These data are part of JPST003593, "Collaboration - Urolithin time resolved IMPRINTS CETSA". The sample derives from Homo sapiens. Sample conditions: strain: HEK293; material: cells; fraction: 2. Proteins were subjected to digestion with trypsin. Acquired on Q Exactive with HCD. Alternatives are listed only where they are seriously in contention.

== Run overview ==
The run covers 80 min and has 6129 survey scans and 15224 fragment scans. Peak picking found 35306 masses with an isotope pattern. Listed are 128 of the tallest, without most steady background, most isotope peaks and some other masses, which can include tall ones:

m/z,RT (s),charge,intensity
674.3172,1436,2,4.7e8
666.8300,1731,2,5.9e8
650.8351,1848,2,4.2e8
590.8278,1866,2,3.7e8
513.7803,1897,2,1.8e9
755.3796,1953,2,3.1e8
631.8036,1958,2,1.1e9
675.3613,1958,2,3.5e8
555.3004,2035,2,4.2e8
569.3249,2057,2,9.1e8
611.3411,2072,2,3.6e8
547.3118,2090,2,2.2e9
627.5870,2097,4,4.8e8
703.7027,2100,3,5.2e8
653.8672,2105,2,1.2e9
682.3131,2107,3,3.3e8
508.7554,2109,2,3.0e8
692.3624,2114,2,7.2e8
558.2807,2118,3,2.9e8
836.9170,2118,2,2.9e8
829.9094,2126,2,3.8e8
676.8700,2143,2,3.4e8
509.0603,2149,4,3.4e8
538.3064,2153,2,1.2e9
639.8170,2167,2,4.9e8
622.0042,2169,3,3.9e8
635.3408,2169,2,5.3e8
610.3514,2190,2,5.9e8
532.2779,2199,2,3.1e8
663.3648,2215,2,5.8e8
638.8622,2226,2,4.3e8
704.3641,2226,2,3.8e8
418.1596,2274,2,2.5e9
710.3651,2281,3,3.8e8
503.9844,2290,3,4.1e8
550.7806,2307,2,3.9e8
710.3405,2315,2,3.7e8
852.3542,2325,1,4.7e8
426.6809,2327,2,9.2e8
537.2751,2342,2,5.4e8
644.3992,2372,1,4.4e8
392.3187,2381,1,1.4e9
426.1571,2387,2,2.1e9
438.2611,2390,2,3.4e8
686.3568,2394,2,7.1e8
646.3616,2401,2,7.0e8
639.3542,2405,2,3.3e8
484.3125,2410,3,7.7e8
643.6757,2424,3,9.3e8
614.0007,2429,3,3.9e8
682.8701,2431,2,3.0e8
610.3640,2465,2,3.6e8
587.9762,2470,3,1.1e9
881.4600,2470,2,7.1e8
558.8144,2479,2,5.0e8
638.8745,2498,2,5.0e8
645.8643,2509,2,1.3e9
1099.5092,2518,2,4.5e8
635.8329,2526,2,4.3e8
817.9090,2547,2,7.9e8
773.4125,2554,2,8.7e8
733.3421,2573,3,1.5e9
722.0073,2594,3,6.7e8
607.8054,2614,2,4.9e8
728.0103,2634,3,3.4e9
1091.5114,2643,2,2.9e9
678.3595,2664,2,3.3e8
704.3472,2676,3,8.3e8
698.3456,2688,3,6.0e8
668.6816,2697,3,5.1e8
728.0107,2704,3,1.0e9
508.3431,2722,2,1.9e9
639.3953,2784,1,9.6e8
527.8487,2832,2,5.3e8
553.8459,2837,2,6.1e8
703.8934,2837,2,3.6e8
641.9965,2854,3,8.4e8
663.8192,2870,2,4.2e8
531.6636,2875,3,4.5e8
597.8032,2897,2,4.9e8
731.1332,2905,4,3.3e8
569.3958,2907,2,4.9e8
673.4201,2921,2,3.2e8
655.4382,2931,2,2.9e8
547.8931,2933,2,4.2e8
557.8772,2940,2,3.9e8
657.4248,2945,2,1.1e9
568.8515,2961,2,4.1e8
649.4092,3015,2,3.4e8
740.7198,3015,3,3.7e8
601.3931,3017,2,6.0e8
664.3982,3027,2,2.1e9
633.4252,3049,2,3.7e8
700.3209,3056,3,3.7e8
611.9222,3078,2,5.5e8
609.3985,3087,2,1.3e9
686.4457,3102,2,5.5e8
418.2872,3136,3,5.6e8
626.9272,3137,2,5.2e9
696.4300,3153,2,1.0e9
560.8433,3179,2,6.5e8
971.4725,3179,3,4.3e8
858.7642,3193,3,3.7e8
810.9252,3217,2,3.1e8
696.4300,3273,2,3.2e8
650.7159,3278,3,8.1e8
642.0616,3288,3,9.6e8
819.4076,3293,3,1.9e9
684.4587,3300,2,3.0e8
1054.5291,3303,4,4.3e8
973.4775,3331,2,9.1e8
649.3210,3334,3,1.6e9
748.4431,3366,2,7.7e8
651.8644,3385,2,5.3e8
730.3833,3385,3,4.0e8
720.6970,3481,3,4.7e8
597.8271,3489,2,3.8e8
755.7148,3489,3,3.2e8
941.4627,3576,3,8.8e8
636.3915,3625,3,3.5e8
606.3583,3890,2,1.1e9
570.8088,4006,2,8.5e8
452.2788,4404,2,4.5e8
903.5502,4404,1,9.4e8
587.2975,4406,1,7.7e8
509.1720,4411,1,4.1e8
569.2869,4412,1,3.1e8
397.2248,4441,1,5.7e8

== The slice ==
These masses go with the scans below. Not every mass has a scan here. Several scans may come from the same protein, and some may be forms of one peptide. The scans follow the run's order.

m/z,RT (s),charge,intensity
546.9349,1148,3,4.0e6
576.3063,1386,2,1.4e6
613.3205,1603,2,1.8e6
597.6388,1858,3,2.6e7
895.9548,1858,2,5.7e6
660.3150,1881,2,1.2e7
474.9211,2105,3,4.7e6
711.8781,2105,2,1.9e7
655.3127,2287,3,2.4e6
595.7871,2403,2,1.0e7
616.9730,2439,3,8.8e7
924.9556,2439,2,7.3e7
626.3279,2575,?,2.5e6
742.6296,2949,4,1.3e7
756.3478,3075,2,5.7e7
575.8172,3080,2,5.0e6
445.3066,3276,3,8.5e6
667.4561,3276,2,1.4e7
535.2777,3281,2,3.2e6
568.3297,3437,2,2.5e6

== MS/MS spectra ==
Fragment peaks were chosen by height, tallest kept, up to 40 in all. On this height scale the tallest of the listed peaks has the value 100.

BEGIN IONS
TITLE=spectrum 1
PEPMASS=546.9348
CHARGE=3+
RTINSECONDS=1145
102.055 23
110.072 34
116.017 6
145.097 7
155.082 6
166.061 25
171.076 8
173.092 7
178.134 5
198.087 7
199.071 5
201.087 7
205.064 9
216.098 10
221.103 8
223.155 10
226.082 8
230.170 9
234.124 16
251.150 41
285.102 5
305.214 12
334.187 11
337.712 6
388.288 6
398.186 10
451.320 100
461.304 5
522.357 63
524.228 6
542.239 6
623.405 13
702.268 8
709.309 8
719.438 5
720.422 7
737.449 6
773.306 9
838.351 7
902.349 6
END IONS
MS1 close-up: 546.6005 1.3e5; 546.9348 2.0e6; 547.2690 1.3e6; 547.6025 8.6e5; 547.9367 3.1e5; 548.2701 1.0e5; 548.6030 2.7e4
Explained peaks: 102.055: imm. E; 110.072: imm. H; 145.097: TA-CO internal; 155.082: TA-H2O internal; 173.092: TA internal; 198.087: NT-H2O internal; 201.087: AE internal; 205.064: M(+15.99)G internal; 216.098: NT internal; 223.155: a2; 251.150: b2; 285.102: HM(+15.99) internal; 305.214: whole tag; 334.187: b3-CH4SO; 398.186: b3; 451.320: y1; 522.357: y2; 524.228: b5-H2O; 542.239: b5; 623.405: y3; 702.268: b6; 709.309: b7-CH4SO; 719.438: y4-H2O; 720.422: y4-NH3; 737.449: y4; 773.306: b7; 838.351: b8-CH4SO; 902.349: b8
Proposed sequence: IHM(+15.99)GSC(+57.02)AENTAK(+304.21), 99%
Source protein: Acetyl-CoA acetyltransferase, mitochondrial (ACAT1, P24752)

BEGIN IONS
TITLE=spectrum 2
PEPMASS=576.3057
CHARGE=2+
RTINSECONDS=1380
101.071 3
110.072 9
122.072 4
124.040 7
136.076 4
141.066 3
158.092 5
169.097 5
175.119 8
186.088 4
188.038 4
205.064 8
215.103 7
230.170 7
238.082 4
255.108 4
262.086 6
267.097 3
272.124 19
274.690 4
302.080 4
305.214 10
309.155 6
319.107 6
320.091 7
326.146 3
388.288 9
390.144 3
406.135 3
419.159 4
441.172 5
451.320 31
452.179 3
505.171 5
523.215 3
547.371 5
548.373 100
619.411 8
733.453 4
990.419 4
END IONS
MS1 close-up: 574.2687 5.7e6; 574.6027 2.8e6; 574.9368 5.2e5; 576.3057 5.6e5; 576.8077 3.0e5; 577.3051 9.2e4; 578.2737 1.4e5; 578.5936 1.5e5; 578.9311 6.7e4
Explained peaks: 158.092: NA-CO internal; 169.097: AP internal; 186.088: NA internal; 205.064: GM(+15.99) internal; 215.103: b2; 262.086: M(+15.99)N internal; 272.124: b3; 305.214: whole tag; 319.107: GM(+15.99)N internal; 320.091: DGM(+15.99) internal; 390.144: GM(+15.99)NA internal; 419.159: b4; 451.320: y1; 548.373: y2; 619.411: y3; 733.453: y4
Proposed sequence: VDGM(+15.99)NAPK(+304.21), 99%
Source protein: Eukaryotic translation initiation factor 4B (EIF4B, P23588)

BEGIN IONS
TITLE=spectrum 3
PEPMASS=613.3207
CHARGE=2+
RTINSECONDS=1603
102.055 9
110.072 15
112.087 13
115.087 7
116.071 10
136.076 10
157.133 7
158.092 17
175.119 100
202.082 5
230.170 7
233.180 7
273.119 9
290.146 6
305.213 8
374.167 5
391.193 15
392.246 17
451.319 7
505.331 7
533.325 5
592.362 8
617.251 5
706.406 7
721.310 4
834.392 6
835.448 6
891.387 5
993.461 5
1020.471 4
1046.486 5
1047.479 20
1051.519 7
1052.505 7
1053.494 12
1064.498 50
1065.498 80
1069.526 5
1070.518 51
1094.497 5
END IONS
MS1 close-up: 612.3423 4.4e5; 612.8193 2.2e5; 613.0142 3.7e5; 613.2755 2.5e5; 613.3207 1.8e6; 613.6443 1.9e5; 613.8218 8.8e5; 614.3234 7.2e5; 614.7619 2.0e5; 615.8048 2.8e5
Explained peaks: 102.055: imm. E; 112.087: imm. R-NH3; 158.092: y1-NH3; 175.119: y1; 273.119: y2-NH3; 290.146: y2; 305.213: whole tag; 374.167: y3-NH3; 391.193: y3; 392.246: b1; 505.331: b2; 592.362: b3; 617.251: y5-NH3; 706.406: b4; 721.310: y6; 834.392: y7; 835.448: b5; 1051.519: b7
Proposed sequence: (+304.21)-SLSNETDR, 99%
Source protein: LanC-like protein 2 (LANCL2, Q9NS86)

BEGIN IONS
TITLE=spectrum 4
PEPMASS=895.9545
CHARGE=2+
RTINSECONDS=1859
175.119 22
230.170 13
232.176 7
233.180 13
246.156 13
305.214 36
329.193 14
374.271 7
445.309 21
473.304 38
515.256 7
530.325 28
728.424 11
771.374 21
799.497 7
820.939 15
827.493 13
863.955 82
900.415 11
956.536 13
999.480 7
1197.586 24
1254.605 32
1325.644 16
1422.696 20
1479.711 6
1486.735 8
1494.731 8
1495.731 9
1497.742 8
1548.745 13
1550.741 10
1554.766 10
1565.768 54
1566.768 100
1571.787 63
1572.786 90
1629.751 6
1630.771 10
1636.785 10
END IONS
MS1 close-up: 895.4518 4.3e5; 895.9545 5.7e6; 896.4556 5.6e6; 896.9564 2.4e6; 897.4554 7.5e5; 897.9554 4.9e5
Explained peaks: 175.119: y1; 246.156: y2; 305.214: whole tag; 329.193: y3-CH4SO; 374.271: a1; 445.309: a2; 473.304: b2; 515.256: y5-CH4SO; 530.325: b3; 728.424: b5; 771.374: y7-CH4SO; 799.497: a6; 827.493: b6; 863.955: precursor-CH4SO²⁺; 900.415: y8-CH4SO; 956.536: b7; 999.480: y9-CH4SO; 1197.586: y11-CH4SO; 1254.605: y12-CH4SO; 1325.644: y13-CH4SO
Proposed sequence: (+304.21)-PAGPTVEQQGEM(+15.99)AR, 99%
Source protein: Delta-1-pyrroline-5-carboxylate synthase (ALDH18A1, P54886)

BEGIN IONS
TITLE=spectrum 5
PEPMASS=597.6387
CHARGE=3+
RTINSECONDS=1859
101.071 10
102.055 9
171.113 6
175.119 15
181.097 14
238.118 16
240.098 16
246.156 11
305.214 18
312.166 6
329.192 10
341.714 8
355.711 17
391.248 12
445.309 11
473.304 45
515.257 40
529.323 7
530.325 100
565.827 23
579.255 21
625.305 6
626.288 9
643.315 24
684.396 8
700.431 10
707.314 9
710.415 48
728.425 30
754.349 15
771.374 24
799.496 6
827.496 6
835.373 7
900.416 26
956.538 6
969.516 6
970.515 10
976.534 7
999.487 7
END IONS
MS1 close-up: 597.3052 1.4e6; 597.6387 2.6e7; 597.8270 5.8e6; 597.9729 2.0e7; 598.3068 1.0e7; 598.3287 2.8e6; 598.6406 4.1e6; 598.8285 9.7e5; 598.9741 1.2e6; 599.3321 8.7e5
The same neutral mass as scan 4, at another charge and at about the same time. Shared peaks include that scan's b2, b3, b5, b6, b7, y1 and y2.
Explained peaks: 101.071: imm. Q; 102.055: imm. E; 175.119: y1; 246.156: y2; 305.214: whole tag; 329.192: y3-CH4SO; 445.309: a2; 473.304: b2; 515.257: y5-CH4SO; 530.325: b3; 579.255: y5; 643.315: y6-CH4SO; 700.431: a5; 707.314: y6; 710.415: b5-H2O; 728.425: b5; 771.374: y7-CH4SO; 799.496: a6; 827.496: b6; 835.373: y7; 900.416: y8-CH4SO; 956.538: b7; 999.487: y9-CH4SO
Proposed sequence: (+304.21)-PAGPTVEQQGEM(+15.99)AR, 99%
Source protein: Delta-1-pyrroline-5-carboxylate synthase (ALDH18A1, P54886)

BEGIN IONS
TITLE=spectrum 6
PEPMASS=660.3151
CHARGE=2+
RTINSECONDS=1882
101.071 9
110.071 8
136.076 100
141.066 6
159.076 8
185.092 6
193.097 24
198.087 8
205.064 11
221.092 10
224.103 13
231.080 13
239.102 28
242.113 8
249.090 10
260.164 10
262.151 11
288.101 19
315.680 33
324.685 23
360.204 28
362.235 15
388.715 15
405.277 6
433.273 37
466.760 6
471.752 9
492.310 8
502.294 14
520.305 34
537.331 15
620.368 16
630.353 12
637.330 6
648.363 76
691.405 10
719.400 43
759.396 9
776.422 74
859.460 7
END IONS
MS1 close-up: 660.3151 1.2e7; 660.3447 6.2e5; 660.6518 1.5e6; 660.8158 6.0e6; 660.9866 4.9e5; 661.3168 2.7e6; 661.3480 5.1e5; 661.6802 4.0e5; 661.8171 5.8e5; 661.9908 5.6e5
Explained peaks: 101.071: imm. Q; 136.076: imm. Y; 141.066: AS-H2O internal; 159.076: AS internal; 205.064: GM(+15.99) internal; 221.092: y2-H2O; 231.080: M(+15.99)T-H2O internal; 239.102: y2; 249.090: M(+15.99)T internal; 362.235: b1; 405.277: a2; 433.273: b2; 492.310: a3; 502.294: b3-H2O; 520.305: b3; 620.368: a4; 630.353: b4-H2O; 648.363: b4; 691.405: a5; 719.400: b5; 759.396: b6-NH3; 776.422: b6; 859.460: b7-CH4SO
Proposed sequence: (+304.21)-GASQAGM(+15.99)TGYG, 99%
Source protein: Transgelin-2 (TAGLN2, P37802) (or a close relative)

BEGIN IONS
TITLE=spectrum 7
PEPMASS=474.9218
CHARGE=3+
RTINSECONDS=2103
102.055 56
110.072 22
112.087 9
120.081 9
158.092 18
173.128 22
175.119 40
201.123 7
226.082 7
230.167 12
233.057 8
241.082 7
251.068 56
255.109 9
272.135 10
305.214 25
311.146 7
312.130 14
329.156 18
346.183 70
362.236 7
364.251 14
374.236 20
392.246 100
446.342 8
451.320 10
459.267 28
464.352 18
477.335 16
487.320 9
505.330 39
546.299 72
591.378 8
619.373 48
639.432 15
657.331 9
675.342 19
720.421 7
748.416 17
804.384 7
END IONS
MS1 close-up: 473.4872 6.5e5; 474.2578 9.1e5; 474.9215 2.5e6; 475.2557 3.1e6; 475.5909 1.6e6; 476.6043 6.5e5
Explained peaks: 102.055: imm. E; 112.087: imm. R-NH3; 158.092: y1-NH3; 173.128: SL-CO internal; 175.119: y1; 201.123: SL internal; 272.135: y2-NH3; 305.214: whole tag; 329.156: y3-NH3; 346.183: y3; 364.251: a1; 392.246: b1; 459.267: y4; 477.335: a2; 487.320: b2-H2O; 505.330: b2; 546.299: y5; 591.378: a3; 619.373: b3; 657.331: y6-H2O; 675.342: y6; 720.421: a4; 748.416: b4; 804.384: y7
Proposed sequence: (+304.21)-SLNEESLGNR, 99%
Source protein: Eukaryotic translation initiation factor 4B (EIF4B, P23588)

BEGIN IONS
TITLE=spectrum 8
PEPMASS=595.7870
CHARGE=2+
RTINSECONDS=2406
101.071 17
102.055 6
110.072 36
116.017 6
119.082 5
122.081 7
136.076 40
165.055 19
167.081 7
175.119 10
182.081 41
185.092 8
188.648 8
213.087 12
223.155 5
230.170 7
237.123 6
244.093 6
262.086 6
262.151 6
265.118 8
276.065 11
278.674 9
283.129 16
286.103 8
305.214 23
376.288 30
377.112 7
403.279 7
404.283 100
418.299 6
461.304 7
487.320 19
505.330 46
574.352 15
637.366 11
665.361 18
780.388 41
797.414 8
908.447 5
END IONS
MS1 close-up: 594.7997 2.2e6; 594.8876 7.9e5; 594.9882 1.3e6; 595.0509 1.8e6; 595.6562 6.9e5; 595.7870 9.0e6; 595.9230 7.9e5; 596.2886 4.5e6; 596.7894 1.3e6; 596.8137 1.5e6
Explained peaks: 101.071: imm. Q; 136.076: imm. Y; 182.081: y1; 244.093: DQ internal; 262.086: TC(+57.02) internal; 265.118: y2-H2O; 276.065: C(+57.02)D internal; 283.129: y2; 305.214: whole tag; 376.288: a1; 377.112: TC(+57.02)D internal; 404.283: b1; 487.320: b2-H2O; 505.330: b2; 637.366: a3; 665.361: b3; 780.388: b4; 908.447: b5
Proposed sequence: (+304.21)-VTC(+57.02)DQTY, 99%
Source protein: LanC-like protein 2 (LANCL2, Q9NS86)

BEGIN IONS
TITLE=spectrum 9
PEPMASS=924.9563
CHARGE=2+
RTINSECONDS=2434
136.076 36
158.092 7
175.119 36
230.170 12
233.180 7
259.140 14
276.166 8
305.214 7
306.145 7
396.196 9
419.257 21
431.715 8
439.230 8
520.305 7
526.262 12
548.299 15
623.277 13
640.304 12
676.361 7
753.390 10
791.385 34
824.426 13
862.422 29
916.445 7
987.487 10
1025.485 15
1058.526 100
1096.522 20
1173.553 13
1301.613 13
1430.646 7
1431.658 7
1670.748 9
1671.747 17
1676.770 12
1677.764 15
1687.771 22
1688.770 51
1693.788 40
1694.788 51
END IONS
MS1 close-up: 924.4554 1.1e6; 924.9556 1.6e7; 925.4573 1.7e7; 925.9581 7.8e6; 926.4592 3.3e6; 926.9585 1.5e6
Explained peaks: 136.076: imm. Y; 158.092: y1-NH3; 175.119: y1; 259.140: y2-NH3; 276.166: y2; 305.214: whole tag; 306.145: AYA internal; 419.257: b1; 439.230: y3; 520.305: a2; 526.262: y4; 548.299: b2; 623.277: y5-NH3; 640.304: y5; 676.361: b3; 753.390: y6; 791.385: b4; 824.426: y7; 862.422: b5; 916.445: precursor-NH3²⁺; 987.487: y8; 1025.485: b6; 1058.526: y9; 1096.522: b7; 1173.553: y10; 1301.613: y11; 1430.646: y12; 1431.658: y12 isotope
Proposed sequence: (+304.21)-NEQDAYAINSYTR, 99%
Source protein: Acetyl-CoA acetyltransferase, mitochondrial (ACAT1, P24752)

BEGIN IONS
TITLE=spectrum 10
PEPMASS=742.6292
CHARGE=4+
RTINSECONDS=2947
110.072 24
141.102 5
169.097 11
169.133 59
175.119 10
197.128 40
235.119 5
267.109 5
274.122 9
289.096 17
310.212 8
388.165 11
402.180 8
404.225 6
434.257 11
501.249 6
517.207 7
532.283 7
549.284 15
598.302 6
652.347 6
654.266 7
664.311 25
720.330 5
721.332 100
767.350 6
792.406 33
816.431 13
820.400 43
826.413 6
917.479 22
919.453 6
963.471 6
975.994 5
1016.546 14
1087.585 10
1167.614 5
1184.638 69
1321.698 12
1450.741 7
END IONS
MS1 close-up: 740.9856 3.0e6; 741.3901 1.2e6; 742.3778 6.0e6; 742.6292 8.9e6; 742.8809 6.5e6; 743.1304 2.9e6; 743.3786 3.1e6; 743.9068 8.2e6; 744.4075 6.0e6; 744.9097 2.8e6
Explained peaks: 110.072: imm. H; 141.102: PA-CO internal; 169.097: PA internal; 169.133: VP-CO internal; 175.119: y1; 197.128: VP internal; 235.119: HP internal; 267.109: EH internal; 274.122: IC(+57.02) internal; 289.096: C(+57.02)Q internal; 310.212: PVI internal; 388.165: C(+57.02)QV internal; 402.180: IC(+57.02)Q internal; 404.225: y3; 434.257: b1; 501.249: VIC(+57.02)Q internal; 517.207: C(+57.02)QVE internal; 532.283: y4; 549.284: b2; 598.302: PVIC(+57.02)Q internal; 652.347: y12-H2O²⁺; 664.311: b3; 721.332: b4; 792.406: a5; 816.431: y7; 820.400: b5; 917.479: y8; 919.453: y16²⁺; 1016.546: y9; 1087.585: y10; 1167.614: y11-NH3; 1184.638: y11; 1321.698: y12; 1450.741: y13
Proposed sequence: (+304.21)-EDDGVPVIC(+57.02)QVEHPAVTGNLQTQR via the M+1 peak, 99%
Source protein: Cell adhesion molecule 1 (CADM1, Q9BY67)

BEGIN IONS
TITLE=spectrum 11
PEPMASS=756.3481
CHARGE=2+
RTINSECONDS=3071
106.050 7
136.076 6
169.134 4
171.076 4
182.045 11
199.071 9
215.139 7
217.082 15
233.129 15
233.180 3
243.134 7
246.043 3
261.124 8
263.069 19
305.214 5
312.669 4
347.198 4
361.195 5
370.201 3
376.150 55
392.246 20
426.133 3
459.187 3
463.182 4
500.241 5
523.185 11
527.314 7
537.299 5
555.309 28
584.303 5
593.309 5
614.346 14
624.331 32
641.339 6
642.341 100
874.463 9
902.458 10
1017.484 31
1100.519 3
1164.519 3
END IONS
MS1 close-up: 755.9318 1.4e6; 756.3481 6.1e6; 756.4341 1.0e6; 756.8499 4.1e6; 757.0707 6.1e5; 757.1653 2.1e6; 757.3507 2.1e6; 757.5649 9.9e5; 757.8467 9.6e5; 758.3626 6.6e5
Explained peaks: 106.050: y1; 136.076: imm. Y; 215.139: LE-CO internal; 217.082: y2-H2O; 233.129: PY-CO internal; 243.134: LE internal; 261.124: PY internal; 263.069: DM(+15.99) internal; 305.214: whole tag; 376.150: PYD internal; 392.246: b1; 426.133: YDM(+15.99) internal; 463.182: SPYD internal; 523.185: PYDM(+15.99) internal; 527.314: a2; 537.299: b2-H2O; 555.309: b2; 614.346: a3; 624.331: b3-H2O; 642.341: b3; 874.463: a5; 902.458: b5; 1017.484: b6; 1100.519: b7-CH4SO; 1164.519: b7
Proposed sequence: (+304.21)-SYSPYDM(+15.99)LES, 99%
Source protein: Annexin A2 (ANXA2, P07355) (or a close relative)

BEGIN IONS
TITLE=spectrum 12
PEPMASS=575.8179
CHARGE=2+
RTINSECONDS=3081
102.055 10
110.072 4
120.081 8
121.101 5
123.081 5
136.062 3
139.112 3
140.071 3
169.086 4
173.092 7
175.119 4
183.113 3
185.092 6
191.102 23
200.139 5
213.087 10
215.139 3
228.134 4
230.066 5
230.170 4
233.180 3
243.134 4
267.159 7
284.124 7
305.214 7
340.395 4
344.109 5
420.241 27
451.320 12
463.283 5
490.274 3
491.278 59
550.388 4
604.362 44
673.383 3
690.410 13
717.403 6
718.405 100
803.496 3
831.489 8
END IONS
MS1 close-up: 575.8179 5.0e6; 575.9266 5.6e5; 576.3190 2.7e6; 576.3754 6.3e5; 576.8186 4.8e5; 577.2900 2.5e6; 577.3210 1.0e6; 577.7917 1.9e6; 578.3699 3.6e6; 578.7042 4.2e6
Explained peaks: 102.055: imm. E; 173.092: y2-H2O; 191.102: y2; 200.139: LN-CO internal; 215.139: IE-CO internal; 228.134: LN internal; 243.134: IE internal; 305.214: whole tag; 420.241: b1; 463.283: a2; 491.278: b2; 604.362: b3; 690.410: a4; 718.405: b4; 803.496: a5; 831.489: b5
Proposed sequence: (+304.21)-DALNIETA, 99%
Source protein: Annexin A2 (ANXA2, P07355) (or a close relative)

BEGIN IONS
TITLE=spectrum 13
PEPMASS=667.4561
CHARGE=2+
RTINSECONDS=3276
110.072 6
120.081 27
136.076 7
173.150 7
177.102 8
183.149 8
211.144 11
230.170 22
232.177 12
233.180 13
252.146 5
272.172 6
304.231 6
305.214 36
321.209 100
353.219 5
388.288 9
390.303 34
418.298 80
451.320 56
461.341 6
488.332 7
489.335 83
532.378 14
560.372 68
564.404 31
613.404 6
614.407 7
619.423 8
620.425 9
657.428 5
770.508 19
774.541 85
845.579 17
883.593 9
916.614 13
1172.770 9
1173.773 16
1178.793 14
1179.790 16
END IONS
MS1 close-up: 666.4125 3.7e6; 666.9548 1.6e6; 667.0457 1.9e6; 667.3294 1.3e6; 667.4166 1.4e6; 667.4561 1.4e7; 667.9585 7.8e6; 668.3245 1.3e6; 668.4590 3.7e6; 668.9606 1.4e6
Explained peaks: 183.149: PL-CO internal; 211.144: PL internal; 305.214: whole tag; 353.219: AAPL internal; 390.303: a1; 418.298: b1; 451.320: y1; 461.341: a2; 489.335: b2; 532.378: a3; 560.372: b3; 564.404: y2; 657.428: b4; 770.508: b5; 774.541: y4; 845.579: y5; 883.593: b6; 916.614: y6
Proposed sequence: (+304.21)-LAAPLLK(+304.21), 99%
Source protein: Delta-1-pyrroline-5-carboxylate synthase (ALDH18A1, P54886)

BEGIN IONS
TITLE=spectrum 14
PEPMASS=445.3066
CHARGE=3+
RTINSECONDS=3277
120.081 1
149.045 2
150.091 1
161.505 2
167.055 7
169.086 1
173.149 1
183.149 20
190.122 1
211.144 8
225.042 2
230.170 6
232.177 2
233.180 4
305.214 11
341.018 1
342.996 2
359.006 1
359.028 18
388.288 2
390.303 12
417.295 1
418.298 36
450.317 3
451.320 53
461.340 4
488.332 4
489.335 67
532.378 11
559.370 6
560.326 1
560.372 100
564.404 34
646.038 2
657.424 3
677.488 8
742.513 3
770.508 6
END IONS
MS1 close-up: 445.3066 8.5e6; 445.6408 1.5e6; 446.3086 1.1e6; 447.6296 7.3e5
Same neutral mass as scan 13, at another charge and at about the same time. Shared peaks include scan 13's b1, b2, b3, b4, b5, y1 and y2.
Explained peaks: 183.149: PL-CO internal; 211.144: PL internal; 305.214: whole tag; 390.303: a1; 418.298: b1; 451.320: y1; 461.340: a2; 489.335: b2; 532.378: a3; 560.372: b3; 564.404: y2; 657.424: b4; 677.488: y3; 742.513: a5; 770.508: b5
Proposed sequence: (+304.21)-LAAPLLK(+304.21), 98%
Source protein: Delta-1-pyrroline-5-carboxylate synthase (ALDH18A1, P54886)

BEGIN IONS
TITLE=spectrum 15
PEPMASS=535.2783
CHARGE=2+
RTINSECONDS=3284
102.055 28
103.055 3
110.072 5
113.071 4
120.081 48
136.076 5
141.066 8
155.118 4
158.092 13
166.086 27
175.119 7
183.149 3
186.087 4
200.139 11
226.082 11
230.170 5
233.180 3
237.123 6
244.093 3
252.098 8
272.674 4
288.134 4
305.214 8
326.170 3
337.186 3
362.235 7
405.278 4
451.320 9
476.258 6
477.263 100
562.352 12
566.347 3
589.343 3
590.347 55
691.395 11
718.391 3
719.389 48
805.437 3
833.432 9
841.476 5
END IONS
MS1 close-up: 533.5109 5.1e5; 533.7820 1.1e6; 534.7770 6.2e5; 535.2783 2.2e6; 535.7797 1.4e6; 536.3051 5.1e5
Explained peaks: 102.055: imm. E; 120.081: imm. F; 158.092: NA-CO internal; 166.086: y1; 186.087: NA internal; 226.082: EN-H2O internal; 237.123: y2; 244.093: EN internal; 305.214: whole tag; 362.235: b1; 477.263: b2; 562.352: a3; 590.347: b3; 691.395: a4; 719.389: b4; 805.437: a5; 833.432: b5
Proposed sequence: (+304.21)-GDLENAF, 99%
Source protein: Annexin A2 (ANXA2, P07355) (or a close relative)

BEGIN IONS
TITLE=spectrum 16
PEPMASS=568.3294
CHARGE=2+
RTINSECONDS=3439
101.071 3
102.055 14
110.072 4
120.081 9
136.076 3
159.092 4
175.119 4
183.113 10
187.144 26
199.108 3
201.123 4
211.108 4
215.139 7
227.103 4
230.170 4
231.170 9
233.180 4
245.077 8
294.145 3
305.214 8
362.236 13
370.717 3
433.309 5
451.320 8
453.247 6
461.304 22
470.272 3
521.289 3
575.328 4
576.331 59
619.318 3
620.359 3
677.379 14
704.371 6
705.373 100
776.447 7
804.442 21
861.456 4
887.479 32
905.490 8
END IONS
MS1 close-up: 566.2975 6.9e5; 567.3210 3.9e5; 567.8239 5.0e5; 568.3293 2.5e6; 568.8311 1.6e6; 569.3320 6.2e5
Explained peaks: 102.055: imm. E; 183.113: VT-H2O internal; 187.144: TI-CO internal; 201.123: VT internal; 215.139: TI internal; 231.170: y2; 245.077: DE internal; 305.214: whole tag; 362.236: b1; 433.309: a2; 461.304: b2; 576.331: b3; 677.379: a4; 705.373: b4; 776.447: a5; 804.442: b5; 887.479: b6-H2O; 905.490: b6
Proposed sequence: (+304.21)-GVDEVTIV, 99%
Source protein: Annexin A2 (ANXA2, P07355) (or a close relative)

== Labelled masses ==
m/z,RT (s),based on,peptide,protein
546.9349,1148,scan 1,IHM(+15.99)GSC(+57.02)AENTAK(+304.21),ACAT1
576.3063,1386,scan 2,VDGM(+15.99)NAPK(+304.21),EIF4B
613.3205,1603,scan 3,(+304.21)-SLSNETDR,LANCL2
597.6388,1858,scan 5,(+304.21)-PAGPTVEQQGEM(+15.99)AR,ALDH18A1
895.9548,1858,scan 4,(+304.21)-PAGPTVEQQGEM(+15.99)AR,ALDH18A1
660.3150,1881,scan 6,(+304.21)-GASQAGM(+15.99)TGYG,TAGLN2 (or a close relative)
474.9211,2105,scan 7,(+304.21)-SLNEESLGNR,EIF4B
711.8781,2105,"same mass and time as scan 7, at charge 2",(+304.21)-SLNEESLGNR,EIF4B
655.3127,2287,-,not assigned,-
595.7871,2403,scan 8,(+304.21)-VTC(+57.02)DQTY,LANCL2
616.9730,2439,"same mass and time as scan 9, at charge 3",(+304.21)-NEQDAYAINSYTR,ACAT1
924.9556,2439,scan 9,(+304.21)-NEQDAYAINSYTR,ACAT1
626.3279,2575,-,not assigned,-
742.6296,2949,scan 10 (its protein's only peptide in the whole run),(+304.21)-EDDGVPVIC(+57.02)QVEHPAVTGNLQTQR via the M+1 peak,CADM1 (rests on one peptide)
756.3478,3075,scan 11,(+304.21)-SYSPYDM(+15.99)LES,ANXA2 (or a close relative)
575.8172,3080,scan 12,(+304.21)-DALNIETA,ANXA2 (or a close relative)
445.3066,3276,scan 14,(+304.21)-LAAPLLK(+304.21),ALDH18A1
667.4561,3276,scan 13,(+304.21)-LAAPLLK(+304.21),ALDH18A1
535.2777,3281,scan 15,(+304.21)-GDLENAF,ANXA2 (or a close relative)
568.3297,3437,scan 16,(+304.21)-GVDEVTIV,ANXA2 (or a close relative)

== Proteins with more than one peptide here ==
- Scans 1 and 9: 2 peptides of Acetyl-CoA acetyltransferase, mitochondrial (ACAT1, P24752). These scans cover residues 191-202 and 209-221 of its 427 residues.
- Scans 2 and 7: 2 peptides of Eukaryotic translation initiation factor 4B (EIF4B, P23588). These scans cover residues 155-164 and 530-537 of its 611 residues.
- Scans 3 and 8: 2 peptides of LanC-like protein 2 (LANCL2, Q9NS86). These scans cover residues 119-125 and 309-316 of its 450 residues.
- Scans 4, 5, 13 and 14: 2 peptides of Delta-1-pyrroline-5-carboxylate synthase (ALDH18A1, P54886). These scans cover residues 358-371 and 418-424 of its 795 residues.
- Scans 11, 12, 15 and 16: 4 peptides of Annexin A2 (ANXA2, P07355). These scans cover residues 38-45, 50-57, 234-243 and 250-256 of its 339 residues. Each could also come from a close relative.